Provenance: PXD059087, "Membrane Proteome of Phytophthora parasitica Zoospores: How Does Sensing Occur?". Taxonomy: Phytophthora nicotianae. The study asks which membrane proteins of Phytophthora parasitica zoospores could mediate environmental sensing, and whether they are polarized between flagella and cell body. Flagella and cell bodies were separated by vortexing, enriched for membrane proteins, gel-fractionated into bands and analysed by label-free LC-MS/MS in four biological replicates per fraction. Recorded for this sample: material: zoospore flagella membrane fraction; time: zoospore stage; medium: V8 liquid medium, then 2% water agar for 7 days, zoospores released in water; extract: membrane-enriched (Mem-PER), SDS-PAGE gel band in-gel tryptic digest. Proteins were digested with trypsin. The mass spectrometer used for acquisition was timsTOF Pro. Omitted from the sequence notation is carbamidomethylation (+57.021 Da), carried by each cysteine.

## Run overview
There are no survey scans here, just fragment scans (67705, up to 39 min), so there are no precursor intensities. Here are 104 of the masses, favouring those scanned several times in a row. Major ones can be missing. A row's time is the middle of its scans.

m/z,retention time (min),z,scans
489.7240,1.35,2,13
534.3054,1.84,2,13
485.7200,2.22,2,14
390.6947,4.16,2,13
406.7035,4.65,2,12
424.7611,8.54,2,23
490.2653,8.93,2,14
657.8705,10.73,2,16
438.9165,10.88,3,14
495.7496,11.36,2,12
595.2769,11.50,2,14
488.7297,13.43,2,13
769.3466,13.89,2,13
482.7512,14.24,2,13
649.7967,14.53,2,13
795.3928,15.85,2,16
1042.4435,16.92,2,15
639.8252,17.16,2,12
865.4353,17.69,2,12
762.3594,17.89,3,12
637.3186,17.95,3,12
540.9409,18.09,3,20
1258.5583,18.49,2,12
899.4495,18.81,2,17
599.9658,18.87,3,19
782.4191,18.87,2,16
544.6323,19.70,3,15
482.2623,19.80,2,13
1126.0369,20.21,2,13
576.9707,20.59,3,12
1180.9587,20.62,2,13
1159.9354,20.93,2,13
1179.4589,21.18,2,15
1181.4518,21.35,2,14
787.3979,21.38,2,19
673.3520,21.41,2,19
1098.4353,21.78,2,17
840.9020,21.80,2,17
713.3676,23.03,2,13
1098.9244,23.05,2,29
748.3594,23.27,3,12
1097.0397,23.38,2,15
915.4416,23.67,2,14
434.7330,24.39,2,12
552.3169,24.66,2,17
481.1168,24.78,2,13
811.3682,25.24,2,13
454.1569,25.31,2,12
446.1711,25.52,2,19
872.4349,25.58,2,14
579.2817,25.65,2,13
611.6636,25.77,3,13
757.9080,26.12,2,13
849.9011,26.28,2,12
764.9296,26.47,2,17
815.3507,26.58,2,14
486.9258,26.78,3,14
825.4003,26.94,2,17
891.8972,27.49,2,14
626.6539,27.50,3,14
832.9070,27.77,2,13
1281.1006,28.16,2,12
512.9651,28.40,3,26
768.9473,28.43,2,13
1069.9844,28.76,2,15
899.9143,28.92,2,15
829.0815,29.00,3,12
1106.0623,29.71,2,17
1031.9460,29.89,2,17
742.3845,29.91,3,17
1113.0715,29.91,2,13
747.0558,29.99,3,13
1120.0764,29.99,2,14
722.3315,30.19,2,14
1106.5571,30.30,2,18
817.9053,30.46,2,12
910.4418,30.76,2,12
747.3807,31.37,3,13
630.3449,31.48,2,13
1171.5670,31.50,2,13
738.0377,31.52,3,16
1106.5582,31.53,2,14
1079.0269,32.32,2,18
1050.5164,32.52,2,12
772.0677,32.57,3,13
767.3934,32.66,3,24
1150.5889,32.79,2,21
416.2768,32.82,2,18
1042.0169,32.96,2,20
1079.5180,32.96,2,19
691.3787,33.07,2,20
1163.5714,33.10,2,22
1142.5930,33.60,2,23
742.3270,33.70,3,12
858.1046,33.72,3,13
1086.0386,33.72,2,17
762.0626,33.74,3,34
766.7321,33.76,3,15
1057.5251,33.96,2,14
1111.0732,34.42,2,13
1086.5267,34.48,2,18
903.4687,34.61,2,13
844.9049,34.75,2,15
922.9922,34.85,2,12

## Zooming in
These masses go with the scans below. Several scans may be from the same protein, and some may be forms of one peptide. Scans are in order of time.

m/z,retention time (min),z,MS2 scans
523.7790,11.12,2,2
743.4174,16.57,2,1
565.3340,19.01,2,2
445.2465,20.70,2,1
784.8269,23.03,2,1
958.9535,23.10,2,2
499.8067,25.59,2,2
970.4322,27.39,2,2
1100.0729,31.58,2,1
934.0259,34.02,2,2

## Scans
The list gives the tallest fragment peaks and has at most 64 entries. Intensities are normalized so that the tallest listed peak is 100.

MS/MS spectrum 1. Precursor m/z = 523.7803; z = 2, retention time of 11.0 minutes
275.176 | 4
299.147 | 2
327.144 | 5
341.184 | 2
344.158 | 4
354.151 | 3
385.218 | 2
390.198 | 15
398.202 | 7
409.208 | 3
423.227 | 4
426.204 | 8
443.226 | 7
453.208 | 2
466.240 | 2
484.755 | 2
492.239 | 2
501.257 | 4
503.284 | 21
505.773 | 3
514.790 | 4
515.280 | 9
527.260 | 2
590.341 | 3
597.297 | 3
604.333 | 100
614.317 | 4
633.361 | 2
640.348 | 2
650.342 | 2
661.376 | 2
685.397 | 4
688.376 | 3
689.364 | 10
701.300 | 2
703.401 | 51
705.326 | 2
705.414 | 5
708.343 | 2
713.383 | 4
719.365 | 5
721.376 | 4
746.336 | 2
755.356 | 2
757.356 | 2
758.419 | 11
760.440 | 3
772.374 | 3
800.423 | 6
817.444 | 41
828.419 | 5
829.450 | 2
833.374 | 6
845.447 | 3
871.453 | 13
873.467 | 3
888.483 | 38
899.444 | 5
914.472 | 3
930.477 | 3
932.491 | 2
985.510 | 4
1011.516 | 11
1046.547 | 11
Proposed sequence: GTANVTLDAGK - very strong
Ion assignments:
275.176 | 4 y3
299.147 | 2 ?
327.144 | 5 ?
341.184 | 2 ?
344.158 | 4 b4
354.151 | 3 ?
385.218 | 2 ?
390.198 | 15 y4
398.202 | 7 ?
409.208 | 3 ?
423.227 | 4 ?
426.204 | 8 b5-NH3
443.226 | 7 b5
453.208 | 2 ?
466.240 | 2 ?
484.755 | 2 ?
492.239 | 2 ?
501.257 | 4 ?
503.284 | 21 y5
505.773 | 3 ?
514.790 | 4 ?
515.280 | 9 ?
527.260 | 2 ?
590.341 | 3 ?
597.297 | 3 ?
604.333 | 100 y6
614.317 | 4 ?
633.361 | 2 ?
640.348 | 2 ?
650.342 | 2 ?
661.376 | 2 ?
685.397 | 4 y7-H2O
688.376 | 3 ?
689.364 | 10 ?
701.300 | 2 ?
703.401 | 51 y7
705.326 | 2 ?
705.414 | 5 ?
708.343 | 2 ?
713.383 | 4 ?
719.365 | 5 ?
721.376 | 4 ?
746.336 | 2 ?
755.356 | 2 b8-NH3
757.356 | 2 ?
758.419 | 11 ?
760.440 | 3 ?
772.374 | 3 ?
800.423 | 6 y8-NH3
817.444 | 41 y8
828.419 | 5 ?
829.450 | 2 ?
833.374 | 6 ?
845.447 | 3 ?
871.453 | 13 y9-NH3
873.467 | 3 ?
888.483 | 38 y9
899.444 | 5 ?
914.472 | 3 ?
930.477 | 3 ?
932.491 | 2 ?
985.510 | 4 ?
1011.516 | 11 ?
1046.547 | 11 precursor

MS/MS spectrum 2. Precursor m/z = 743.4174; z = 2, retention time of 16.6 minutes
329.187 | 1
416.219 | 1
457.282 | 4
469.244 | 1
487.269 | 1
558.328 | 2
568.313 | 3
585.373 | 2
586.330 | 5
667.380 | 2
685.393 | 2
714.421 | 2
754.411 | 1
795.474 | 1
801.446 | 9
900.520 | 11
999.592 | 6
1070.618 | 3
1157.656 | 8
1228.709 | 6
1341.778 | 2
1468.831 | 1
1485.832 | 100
Proposed sequence: GSLASAVVSEKPNVK - very strong
Ion assignments:
329.187 | 1 b4
416.219 | 1 b5
457.282 | 4 y4
469.244 | 1 b6-H2O
487.269 | 1 ?
558.328 | 2 a7
568.313 | 3 b7-H2O
585.373 | 2 y5
586.330 | 5 b7
667.380 | 2 b8-H2O
685.393 | 2 b8
714.421 | 2 y6
754.411 | 1 b9-H2O
795.474 | 1 ?
801.446 | 9 y7
900.520 | 11 y8
999.592 | 6 y9
1070.618 | 3 y10
1157.656 | 8 y11
1228.709 | 6 y12
1341.778 | 2 y13
1468.831 | 1 ?
1485.832 | 100 precursor

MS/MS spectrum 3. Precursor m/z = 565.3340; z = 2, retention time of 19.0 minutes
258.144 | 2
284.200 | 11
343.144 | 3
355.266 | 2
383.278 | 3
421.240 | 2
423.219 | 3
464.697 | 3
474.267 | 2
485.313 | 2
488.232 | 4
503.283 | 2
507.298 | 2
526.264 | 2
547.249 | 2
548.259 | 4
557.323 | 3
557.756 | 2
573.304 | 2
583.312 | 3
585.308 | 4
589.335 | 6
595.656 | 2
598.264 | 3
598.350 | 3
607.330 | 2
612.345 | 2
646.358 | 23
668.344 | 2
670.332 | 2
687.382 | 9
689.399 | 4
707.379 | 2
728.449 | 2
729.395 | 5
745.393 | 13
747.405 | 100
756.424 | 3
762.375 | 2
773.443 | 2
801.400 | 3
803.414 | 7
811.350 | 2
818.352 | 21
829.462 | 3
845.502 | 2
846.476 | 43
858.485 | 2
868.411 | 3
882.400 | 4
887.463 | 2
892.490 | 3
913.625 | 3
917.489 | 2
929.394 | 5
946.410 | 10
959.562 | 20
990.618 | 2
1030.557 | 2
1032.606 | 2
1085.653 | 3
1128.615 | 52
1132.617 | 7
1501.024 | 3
Proposed sequence: VALVTGGGTGLGK - very strong
Ion assignments:
258.144 | 2 y6-NH3^2
284.200 | 11 b3
343.144 | 3 ?
355.266 | 2 ?
383.278 | 3 ?
421.240 | 2 ?
423.219 | 3 ?
464.697 | 3 ?
474.267 | 2 ?
485.313 | 2 ?
488.232 | 4 ?
503.283 | 2 ?
507.298 | 2 ?
526.264 | 2 ?
547.249 | 2 ?
548.259 | 4 ?
557.323 | 3 ?
557.756 | 2 ?
573.304 | 2 ?
583.312 | 3 ?
585.308 | 4 ?
589.335 | 6 y7
595.656 | 2 ?
598.264 | 3 ?
598.350 | 3 ?
607.330 | 2 ?
612.345 | 2 ?
646.358 | 23 y8
668.344 | 2 ?
670.332 | 2 ?
687.382 | 9 ?
689.399 | 4 ?
707.379 | 2 ?
728.449 | 2 ?
729.395 | 5 y9-H2O
745.393 | 13 ?
747.405 | 100 y9
756.424 | 3 b9
762.375 | 2 ?
773.443 | 2 ?
801.400 | 3 ?
803.414 | 7 ?
811.350 | 2 ?
818.352 | 21 ?
829.462 | 3 ?
845.502 | 2 ?
846.476 | 43 y10
858.485 | 2 ?
868.411 | 3 ?
882.400 | 4 ?
887.463 | 2 ?
892.490 | 3 ?
913.625 | 3 ?
917.489 | 2 ?
929.394 | 5 ?
946.410 | 10 ?
959.562 | 20 y11
990.618 | 2 ?
1030.557 | 2 ?
1032.606 | 2 ?
1085.653 | 3 ?
1128.615 | 52 ?
1132.617 | 7 ?
1501.024 | 3 ?

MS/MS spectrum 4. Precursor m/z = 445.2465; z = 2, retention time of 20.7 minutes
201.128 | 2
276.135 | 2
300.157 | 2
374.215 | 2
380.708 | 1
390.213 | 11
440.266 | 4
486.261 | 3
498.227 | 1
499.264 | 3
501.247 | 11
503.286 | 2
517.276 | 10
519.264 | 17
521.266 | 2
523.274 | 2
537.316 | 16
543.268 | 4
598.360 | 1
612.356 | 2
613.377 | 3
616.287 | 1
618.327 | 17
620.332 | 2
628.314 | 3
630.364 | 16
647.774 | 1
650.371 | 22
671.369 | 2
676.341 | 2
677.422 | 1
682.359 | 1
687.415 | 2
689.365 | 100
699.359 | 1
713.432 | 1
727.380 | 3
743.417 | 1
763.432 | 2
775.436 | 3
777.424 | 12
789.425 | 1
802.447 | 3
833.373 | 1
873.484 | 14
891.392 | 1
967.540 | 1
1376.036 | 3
Proposed sequence: SLAVEWGK - strong
Ion assignments:
201.128 | 2 ?
276.135 | 2 ?
300.157 | 2 internal AVE
374.215 | 2 ?
380.708 | 1 ?
390.213 | 11 y3
440.266 | 4 ?
486.261 | 3 ?
498.227 | 1 ?
499.264 | 3 ?
501.247 | 11 y4-H2O
503.286 | 2 ?
517.276 | 10 ?
519.264 | 17 y4
521.266 | 2 ?
523.274 | 2 ?
537.316 | 16 ?
543.268 | 4 ?
598.360 | 1 ?
612.356 | 2 ?
613.377 | 3 ?
616.287 | 1 ?
618.327 | 17 y5
620.332 | 2 ?
628.314 | 3 ?
630.364 | 16 ?
647.774 | 1 ?
650.371 | 22 ?
671.369 | 2 ?
676.341 | 2 ?
677.422 | 1 ?
682.359 | 1 ?
687.415 | 2 ?
689.365 | 100 y6
699.359 | 1 ?
713.432 | 1 ?
727.380 | 3 ?
743.417 | 1 ?
763.432 | 2 ?
775.436 | 3 ?
777.424 | 12 ?
789.425 | 1 ?
802.447 | 3 y7
833.373 | 1 ?
873.484 | 14 ?
891.392 | 1 ?
967.540 | 1 ?
1376.036 | 3 ?

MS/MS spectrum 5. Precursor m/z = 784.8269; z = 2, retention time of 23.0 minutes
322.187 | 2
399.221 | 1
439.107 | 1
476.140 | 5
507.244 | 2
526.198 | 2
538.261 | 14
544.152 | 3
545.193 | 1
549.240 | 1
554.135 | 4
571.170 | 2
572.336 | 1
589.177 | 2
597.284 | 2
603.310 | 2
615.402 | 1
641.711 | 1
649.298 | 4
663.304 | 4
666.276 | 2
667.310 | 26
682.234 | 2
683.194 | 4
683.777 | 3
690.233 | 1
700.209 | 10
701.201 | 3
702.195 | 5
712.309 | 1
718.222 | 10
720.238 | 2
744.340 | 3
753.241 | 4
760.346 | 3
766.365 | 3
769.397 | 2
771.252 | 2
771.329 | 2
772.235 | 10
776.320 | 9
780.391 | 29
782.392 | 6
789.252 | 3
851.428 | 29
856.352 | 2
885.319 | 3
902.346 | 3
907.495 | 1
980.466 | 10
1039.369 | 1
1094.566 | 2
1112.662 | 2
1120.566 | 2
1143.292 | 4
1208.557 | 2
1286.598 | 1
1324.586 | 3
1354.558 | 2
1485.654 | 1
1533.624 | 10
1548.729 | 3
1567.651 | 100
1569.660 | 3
Proposed sequence: EDDDNEALETDFR - very strong
Ion assignments:
322.187 | 2 y2
399.221 | 1 ?
439.107 | 1 ?
476.140 | 5 ?
507.244 | 2 ?
526.198 | 2 ?
538.261 | 14 y4
544.152 | 3 ?
545.193 | 1 ?
549.240 | 1 ?
554.135 | 4 ?
571.170 | 2 b5-H2O
572.336 | 1 ?
589.177 | 2 b5
597.284 | 2 ?
603.310 | 2 ?
615.402 | 1 ?
641.711 | 1 ?
649.298 | 4 y5-H2O
663.304 | 4 ?
666.276 | 2 ?
667.310 | 26 y5
682.234 | 2 ?
683.194 | 4 ?
683.777 | 3 ?
690.233 | 1 ?
700.209 | 10 b6-H2O
701.201 | 3 b6-NH3
702.195 | 5 ?
712.309 | 1 ?
718.222 | 10 b6
720.238 | 2 ?
744.340 | 3 ?
753.241 | 4 ?
760.346 | 3 ?
766.365 | 3 ?
769.397 | 2 ?
771.252 | 2 b7-H2O
771.329 | 2 ?
772.235 | 10 b7-NH3
776.320 | 9 precursor-NH3^2
780.391 | 29 y6
782.392 | 6 ?
789.252 | 3 b7
851.428 | 29 y7
856.352 | 2 ?
885.319 | 3 b8-NH3
902.346 | 3 b8
907.495 | 1 ?
980.466 | 10 y8
1039.369 | 1 ?
1094.566 | 2 ?
1112.662 | 2 ?
1120.566 | 2 ?
1143.292 | 4 ?
1208.557 | 2 ?
1286.598 | 1 ?
1324.586 | 3 y11
1354.558 | 2 ?
1485.654 | 1 ?
1533.624 | 10 ?
1548.729 | 3 ?
1567.651 | 100 ?
1569.660 | 3 ?

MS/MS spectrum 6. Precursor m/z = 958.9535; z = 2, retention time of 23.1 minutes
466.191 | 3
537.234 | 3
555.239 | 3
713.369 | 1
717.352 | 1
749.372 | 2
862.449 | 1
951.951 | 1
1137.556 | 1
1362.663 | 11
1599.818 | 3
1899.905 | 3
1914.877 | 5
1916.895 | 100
Proposed sequence: EPQEAPQSGMLSSDELAK - strong
Ion assignments:
466.191 | 3 b4-H2O
537.234 | 3 b5-H2O
555.239 | 3 b5
713.369 | 1 ?
717.352 | 1 y14^2
749.372 | 2 y7
862.449 | 1 y8
951.951 | 1 ?
1137.556 | 1 y11
1362.663 | 11 y13
1599.818 | 3 ?
1899.905 | 3 ?
1914.877 | 5 ?
1916.895 | 100 precursor

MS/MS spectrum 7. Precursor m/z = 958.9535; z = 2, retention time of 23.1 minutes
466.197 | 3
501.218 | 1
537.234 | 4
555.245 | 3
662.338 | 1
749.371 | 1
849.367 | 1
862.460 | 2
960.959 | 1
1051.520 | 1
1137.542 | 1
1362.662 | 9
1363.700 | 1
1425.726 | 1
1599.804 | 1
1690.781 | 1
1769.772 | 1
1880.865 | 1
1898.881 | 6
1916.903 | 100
The same precursor as scan 6 and at about the same time. Shared peaks include scan 6's b5, y7, y8, y11 and y13.
Proposed sequence: EPQEAPQSGMLSSDELAK - strong
Ion assignments:
466.197 | 3 b4-H2O
501.218 | 1 ?
537.234 | 4 b5-H2O
555.245 | 3 b5
662.338 | 1 y6
749.371 | 1 y7
849.367 | 1 b8-H2O
862.460 | 2 y8
960.959 | 1 ?
1051.520 | 1 ?
1137.542 | 1 y11
1362.662 | 9 y13
1363.700 | 1 ?
1425.726 | 1 ?
1599.804 | 1 ?
1690.781 | 1 y16
1769.772 | 1 ?
1880.865 | 1 ?
1898.881 | 6 ?
1916.903 | 100 precursor

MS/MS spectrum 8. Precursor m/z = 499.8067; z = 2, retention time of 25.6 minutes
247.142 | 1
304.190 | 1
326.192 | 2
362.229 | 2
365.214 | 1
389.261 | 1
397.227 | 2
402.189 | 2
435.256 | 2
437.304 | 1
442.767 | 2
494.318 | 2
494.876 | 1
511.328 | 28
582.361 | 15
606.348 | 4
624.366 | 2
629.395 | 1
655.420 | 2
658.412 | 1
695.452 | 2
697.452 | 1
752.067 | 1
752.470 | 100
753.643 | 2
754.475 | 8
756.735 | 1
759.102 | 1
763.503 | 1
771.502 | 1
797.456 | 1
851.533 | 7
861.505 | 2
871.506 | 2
Proposed sequence: FVGIAPGPIK - very strong
Ion assignments:
247.142 | 1 b2
304.190 | 1 ?
326.192 | 2 ?
362.229 | 2 ?
365.214 | 1 ?
389.261 | 1 ?
397.227 | 2 ?
402.189 | 2 ?
435.256 | 2 ?
437.304 | 1 ?
442.767 | 2 ?
494.318 | 2 ?
494.876 | 1 ?
511.328 | 28 y5
582.361 | 15 y6
606.348 | 4 ?
624.366 | 2 ?
629.395 | 1 ?
655.420 | 2 ?
658.412 | 1 ?
695.452 | 2 y7
697.452 | 1 ?
752.067 | 1 ?
752.470 | 100 y8
753.643 | 2 ?
754.475 | 8 ?
756.735 | 1 ?
759.102 | 1 ?
763.503 | 1 ?
771.502 | 1 ?
797.456 | 1 ?
851.533 | 7 y9
861.505 | 2 ?
871.506 | 2 ?

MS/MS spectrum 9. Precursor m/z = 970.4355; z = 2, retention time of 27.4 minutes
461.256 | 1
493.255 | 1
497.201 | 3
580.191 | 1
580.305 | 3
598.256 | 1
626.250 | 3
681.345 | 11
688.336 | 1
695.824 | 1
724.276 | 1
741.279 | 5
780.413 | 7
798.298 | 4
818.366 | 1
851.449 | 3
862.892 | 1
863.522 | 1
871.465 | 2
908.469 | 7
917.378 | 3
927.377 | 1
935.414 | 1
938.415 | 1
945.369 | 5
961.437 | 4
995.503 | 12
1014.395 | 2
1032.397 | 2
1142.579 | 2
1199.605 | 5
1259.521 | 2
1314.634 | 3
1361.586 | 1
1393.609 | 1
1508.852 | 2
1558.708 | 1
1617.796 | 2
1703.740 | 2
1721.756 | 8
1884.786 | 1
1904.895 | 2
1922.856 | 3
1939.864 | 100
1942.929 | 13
Proposed sequence: AFYDEDGFSGAVTSSSTAK - very strong
Ion assignments:
461.256 | 1 ?
493.255 | 1 y5
497.201 | 3 b4
580.191 | 1 ?
580.305 | 3 y6
598.256 | 1 a5
626.250 | 3 b5
681.345 | 11 y7
688.336 | 1 ?
695.824 | 1 ?
724.276 | 1 ?
741.279 | 5 b6
780.413 | 7 y8
798.298 | 4 b7
818.366 | 1 ?
851.449 | 3 y9
862.892 | 1 ?
863.522 | 1 ?
871.465 | 2 ?
908.469 | 7 y10
917.378 | 3 a8
927.377 | 1 ?
935.414 | 1 ?
938.415 | 1 ?
945.369 | 5 b8
961.437 | 4 precursor-H2O^2
995.503 | 12 y11
1014.395 | 2 b9-H2O
1032.397 | 2 b9
1142.579 | 2 y12
1199.605 | 5 y13
1259.521 | 2 b12
1314.634 | 3 y14
1361.586 | 1 ?
1393.609 | 1 ?
1508.852 | 2 ?
1558.708 | 1 y16
1617.796 | 2 ?
1703.740 | 2 y17-H2O
1721.756 | 8 y17
1884.786 | 1 ?
1904.895 | 2 ?
1922.856 | 3 ?
1939.864 | 100 precursor
1942.929 | 13 ?

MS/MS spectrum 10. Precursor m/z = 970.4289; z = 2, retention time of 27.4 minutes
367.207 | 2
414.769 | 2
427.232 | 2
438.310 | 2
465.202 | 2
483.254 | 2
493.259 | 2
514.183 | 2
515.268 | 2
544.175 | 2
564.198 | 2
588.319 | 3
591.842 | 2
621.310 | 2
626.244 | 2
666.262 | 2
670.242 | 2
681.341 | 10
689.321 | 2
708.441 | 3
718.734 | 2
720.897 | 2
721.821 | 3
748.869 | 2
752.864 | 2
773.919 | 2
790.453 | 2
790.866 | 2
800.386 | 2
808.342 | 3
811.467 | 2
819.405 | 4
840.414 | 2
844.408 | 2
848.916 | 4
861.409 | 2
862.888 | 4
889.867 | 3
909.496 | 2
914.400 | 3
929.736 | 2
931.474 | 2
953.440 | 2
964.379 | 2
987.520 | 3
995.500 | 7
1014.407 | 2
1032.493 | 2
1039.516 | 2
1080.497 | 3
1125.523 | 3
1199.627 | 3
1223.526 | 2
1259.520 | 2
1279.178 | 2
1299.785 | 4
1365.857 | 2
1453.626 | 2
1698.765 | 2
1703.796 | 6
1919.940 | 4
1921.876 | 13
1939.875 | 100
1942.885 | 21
Same precursor as scan 9 and at about the same time. Shared peaks include that scan's b5, b12, y5, y7 and y11.
Proposed sequence: AFYDEDGFSGAVTSSSTAK - weak
Ion assignments:
367.207 | 2 ?
414.769 | 2 ?
427.232 | 2 ?
438.310 | 2 ?
465.202 | 2 ?
483.254 | 2 ?
493.259 | 2 y5
514.183 | 2 ?
515.268 | 2 ?
544.175 | 2 ?
564.198 | 2 ?
588.319 | 3 ?
591.842 | 2 ?
621.310 | 2 ?
626.244 | 2 b5
666.262 | 2 ?
670.242 | 2 ?
681.341 | 10 y7
689.321 | 2 ?
708.441 | 3 ?
718.734 | 2 ?
720.897 | 2 ?
721.821 | 3 ?
748.869 | 2 ?
752.864 | 2 ?
773.919 | 2 ?
790.453 | 2 ?
790.866 | 2 ?
800.386 | 2 ?
808.342 | 3 ?
811.467 | 2 ?
819.405 | 4 ?
840.414 | 2 ?
844.408 | 2 ?
848.916 | 4 ?
861.409 | 2 ?
862.888 | 4 ?
889.867 | 3 ?
909.496 | 2 ?
914.400 | 3 ?
929.736 | 2 ?
931.474 | 2 ?
953.440 | 2 ?
964.379 | 2 ?
987.520 | 3 ?
995.500 | 7 y11
1014.407 | 2 ?
1032.493 | 2 ?
1039.516 | 2 ?
1080.497 | 3 ?
1125.523 | 3 ?
1199.627 | 3 ?
1223.526 | 2 ?
1259.520 | 2 b12
1279.178 | 2 ?
1299.785 | 4 ?
1365.857 | 2 ?
1453.626 | 2 ?
1698.765 | 2 ?
1703.796 | 6 ?
1919.940 | 4 ?
1921.876 | 13 ?
1939.875 | 100 ?
1942.885 | 21 ?

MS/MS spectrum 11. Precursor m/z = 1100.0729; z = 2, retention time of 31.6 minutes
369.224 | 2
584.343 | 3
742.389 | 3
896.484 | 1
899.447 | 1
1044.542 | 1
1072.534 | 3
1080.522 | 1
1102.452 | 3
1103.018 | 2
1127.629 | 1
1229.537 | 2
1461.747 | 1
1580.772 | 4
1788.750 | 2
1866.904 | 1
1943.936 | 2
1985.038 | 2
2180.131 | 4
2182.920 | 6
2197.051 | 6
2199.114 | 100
Proposed sequence: SQVIGVDVTEVCGLGQSTPPR - weak
Ion assignments:
369.224 | 2 y3
584.343 | 3 b6
742.389 | 3 y7
896.484 | 1 ?
899.447 | 1 ?
1044.542 | 1 ?
1072.534 | 3 y10
1080.522 | 1 ?
1102.452 | 3 ?
1103.018 | 2 ?
1127.629 | 1 ?
1229.537 | 2 ?
1461.747 | 1 ?
1580.772 | 4 ?
1788.750 | 2 ?
1866.904 | 1 y18-H2O
1943.936 | 2 ?
1985.038 | 2 ?
2180.131 | 4 ?
2182.920 | 6 ?
2197.051 | 6 ?
2199.114 | 100 precursor

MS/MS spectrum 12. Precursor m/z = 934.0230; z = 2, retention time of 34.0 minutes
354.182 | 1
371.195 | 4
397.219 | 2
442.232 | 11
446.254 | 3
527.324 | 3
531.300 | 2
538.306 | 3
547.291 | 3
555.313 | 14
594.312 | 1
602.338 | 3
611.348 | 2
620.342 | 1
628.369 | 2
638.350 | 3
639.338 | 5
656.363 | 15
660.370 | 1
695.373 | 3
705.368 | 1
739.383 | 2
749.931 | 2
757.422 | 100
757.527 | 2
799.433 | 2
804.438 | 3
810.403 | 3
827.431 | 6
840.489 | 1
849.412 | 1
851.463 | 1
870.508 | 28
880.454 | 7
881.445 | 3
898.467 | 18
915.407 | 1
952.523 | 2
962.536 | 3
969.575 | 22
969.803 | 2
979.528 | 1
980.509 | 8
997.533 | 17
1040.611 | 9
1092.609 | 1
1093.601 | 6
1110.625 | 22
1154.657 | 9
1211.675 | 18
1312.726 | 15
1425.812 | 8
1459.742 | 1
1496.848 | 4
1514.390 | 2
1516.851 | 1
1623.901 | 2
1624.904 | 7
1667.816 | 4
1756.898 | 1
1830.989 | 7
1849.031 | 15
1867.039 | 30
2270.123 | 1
Proposed sequence: EIQALTGNAVIPLTGDVR - very strong
Ion assignments:
354.182 | 1 ?
371.195 | 4 b3
397.219 | 2 ?
442.232 | 11 b4
446.254 | 3 ?
527.324 | 3 a5
531.300 | 2 ?
538.306 | 3 ?
547.291 | 3 y5
555.313 | 14 b5
594.312 | 1 ?
602.338 | 3 ?
611.348 | 2 ?
620.342 | 1 ?
628.369 | 2 a6
638.350 | 3 b6-H2O
639.338 | 5 b6-NH3
656.363 | 15 b6
660.370 | 1 y6
695.373 | 3 b7-H2O
705.368 | 1 ?
739.383 | 2 ?
749.931 | 2 ?
757.422 | 100 y7
757.527 | 2 ?
799.433 | 2 a8
804.438 | 3 y16-NH3^2
810.403 | 3 b8-NH3
827.431 | 6 b8
840.489 | 1 ?
849.412 | 1 ?
851.463 | 1 ?
870.508 | 28 y8
880.454 | 7 b9-H2O
881.445 | 3 b9-NH3
898.467 | 18 b9
915.407 | 1 ?
952.523 | 2 ?
962.536 | 3 ?
969.575 | 22 y9
969.803 | 2 ?
979.528 | 1 b10-H2O
980.509 | 8 b10-NH3
997.533 | 17 b10
1040.611 | 9 y10
1092.609 | 1 b11-H2O
1093.601 | 6 b11-NH3
1110.625 | 22 b11
1154.657 | 9 y11
1211.675 | 18 y12
1312.726 | 15 y13
1425.812 | 8 y14
1459.742 | 1 ?
1496.848 | 4 y15
1514.390 | 2 ?
1516.851 | 1 ?
1623.901 | 2 ?
1624.904 | 7 y16
1667.816 | 4 ?
1756.898 | 1 ?
1830.989 | 7 ?
1849.031 | 15 ?
1867.039 | 30 precursor
2270.123 | 1 ?

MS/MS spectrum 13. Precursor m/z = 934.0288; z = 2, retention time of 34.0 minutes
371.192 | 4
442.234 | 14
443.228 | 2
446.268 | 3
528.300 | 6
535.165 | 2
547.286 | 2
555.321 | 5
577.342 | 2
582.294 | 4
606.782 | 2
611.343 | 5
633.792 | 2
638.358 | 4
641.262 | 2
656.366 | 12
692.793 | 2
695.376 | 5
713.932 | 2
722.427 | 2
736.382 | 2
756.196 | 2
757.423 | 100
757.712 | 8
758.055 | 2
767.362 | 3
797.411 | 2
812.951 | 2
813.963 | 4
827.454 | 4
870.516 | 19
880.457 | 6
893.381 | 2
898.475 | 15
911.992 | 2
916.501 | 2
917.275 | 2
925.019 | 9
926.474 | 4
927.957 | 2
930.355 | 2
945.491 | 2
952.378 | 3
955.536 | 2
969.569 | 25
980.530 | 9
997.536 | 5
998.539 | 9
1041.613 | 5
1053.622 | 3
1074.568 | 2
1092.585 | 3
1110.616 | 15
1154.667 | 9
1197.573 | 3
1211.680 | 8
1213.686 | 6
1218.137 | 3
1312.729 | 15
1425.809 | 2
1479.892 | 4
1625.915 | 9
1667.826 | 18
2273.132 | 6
The same precursor as scan 12 and at about the same time. Shared peaks include that scan's y5, y7, y8, y9, y11, y12, y13 and y14.
Proposed sequence: EIQALTGNAVIPLTGDVR - very strong
Ion assignments:
371.192 | 4 b3
442.234 | 14 b4
443.228 | 2 ?
446.268 | 3 ?
528.300 | 6 ?
535.165 | 2 ?
547.286 | 2 y5
555.321 | 5 b5
577.342 | 2 ?
582.294 | 4 ?
606.782 | 2 ?
611.343 | 5 ?
633.792 | 2 ?
638.358 | 4 b6-H2O
641.262 | 2 ?
656.366 | 12 b6
692.793 | 2 ?
695.376 | 5 b7-H2O
713.932 | 2 ?
722.427 | 2 ?
736.382 | 2 ?
756.196 | 2 ?
757.423 | 100 y7
757.712 | 8 ?
758.055 | 2 ?
767.362 | 3 ?
797.411 | 2 ?
812.951 | 2 y16^2
813.963 | 4 ?
827.454 | 4 ?
870.516 | 19 y8
880.457 | 6 b9-H2O
893.381 | 2 ?
898.475 | 15 b9
911.992 | 2 ?
916.501 | 2 ?
917.275 | 2 ?
925.019 | 9 precursor-H2O^2
926.474 | 4 ?
927.957 | 2 ?
930.355 | 2 ?
945.491 | 2 ?
952.378 | 3 ?
955.536 | 2 ?
969.569 | 25 y9
980.530 | 9 ?
997.536 | 5 b10
998.539 | 9 ?
1041.613 | 5 ?
1053.622 | 3 ?
1074.568 | 2 ?
1092.585 | 3 b11-H2O
1110.616 | 15 b11
1154.667 | 9 y11
1197.573 | 3 ?
1211.680 | 8 y12
1213.686 | 6 ?
1218.137 | 3 ?
1312.729 | 15 y13
1425.809 | 2 y14
1479.892 | 4 ?
1625.915 | 9 ?
1667.826 | 18 ?
2273.132 | 6 ?

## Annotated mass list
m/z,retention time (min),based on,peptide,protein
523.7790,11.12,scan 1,GTANVTLDAGK,"2,4-dienoyl-CoA reductase (W2IA94)"
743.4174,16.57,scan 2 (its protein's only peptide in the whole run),GSLASAVVSEKPNVK,Vesicle-fusing ATPase (W2JU51) (rests on one peptide)
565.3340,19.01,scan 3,VALVTGGGTGLGK,"2,4-dienoyl-CoA reductase (W2IA94)"
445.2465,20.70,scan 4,SLAVEWGK,"2,4-dienoyl-CoA reductase (W2IA94)"
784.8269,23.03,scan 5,EDDDNEALETDFR,Uncharacterized protein (W2P0Z9)
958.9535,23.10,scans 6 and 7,EPQEAPQSGMLSSDELAK,Uncharacterized protein (W2P0Z9)
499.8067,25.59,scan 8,FVGIAPGPIK,"2,4-dienoyl-CoA reductase (W2IA94)"
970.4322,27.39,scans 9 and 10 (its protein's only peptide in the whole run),AFYDEDGFSGAVTSSSTAK,Arf-GAP domain-containing protein (W2NXC2) (rests on one peptide)
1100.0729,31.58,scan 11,SQVIGVDVTEVCGLGQSTPPR (uncertain),"Uncharacterized protein (W2P0Z9), if the peptide is right"
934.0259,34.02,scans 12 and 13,EIQALTGNAVIPLTGDVR,"2,4-dienoyl-CoA reductase (W2IA94)"

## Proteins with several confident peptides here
- Scans 1, 3, 4, 8, 12 and 13: 5 peptides of 2,4-dienoyl-CoA reductase (L916_16688, W2IA94). These scans cover residues 45-57, 86-103, 155-165, 207-214 and 219-228 of its 322 residues.
- Scans 5, 6 and 7: 2 peptides of Uncharacterized protein (AM587_10011538, W2P0Z9). These scans cover residues 17-34 and 88-100 of its 189 residues. Scan 11 may belong here too.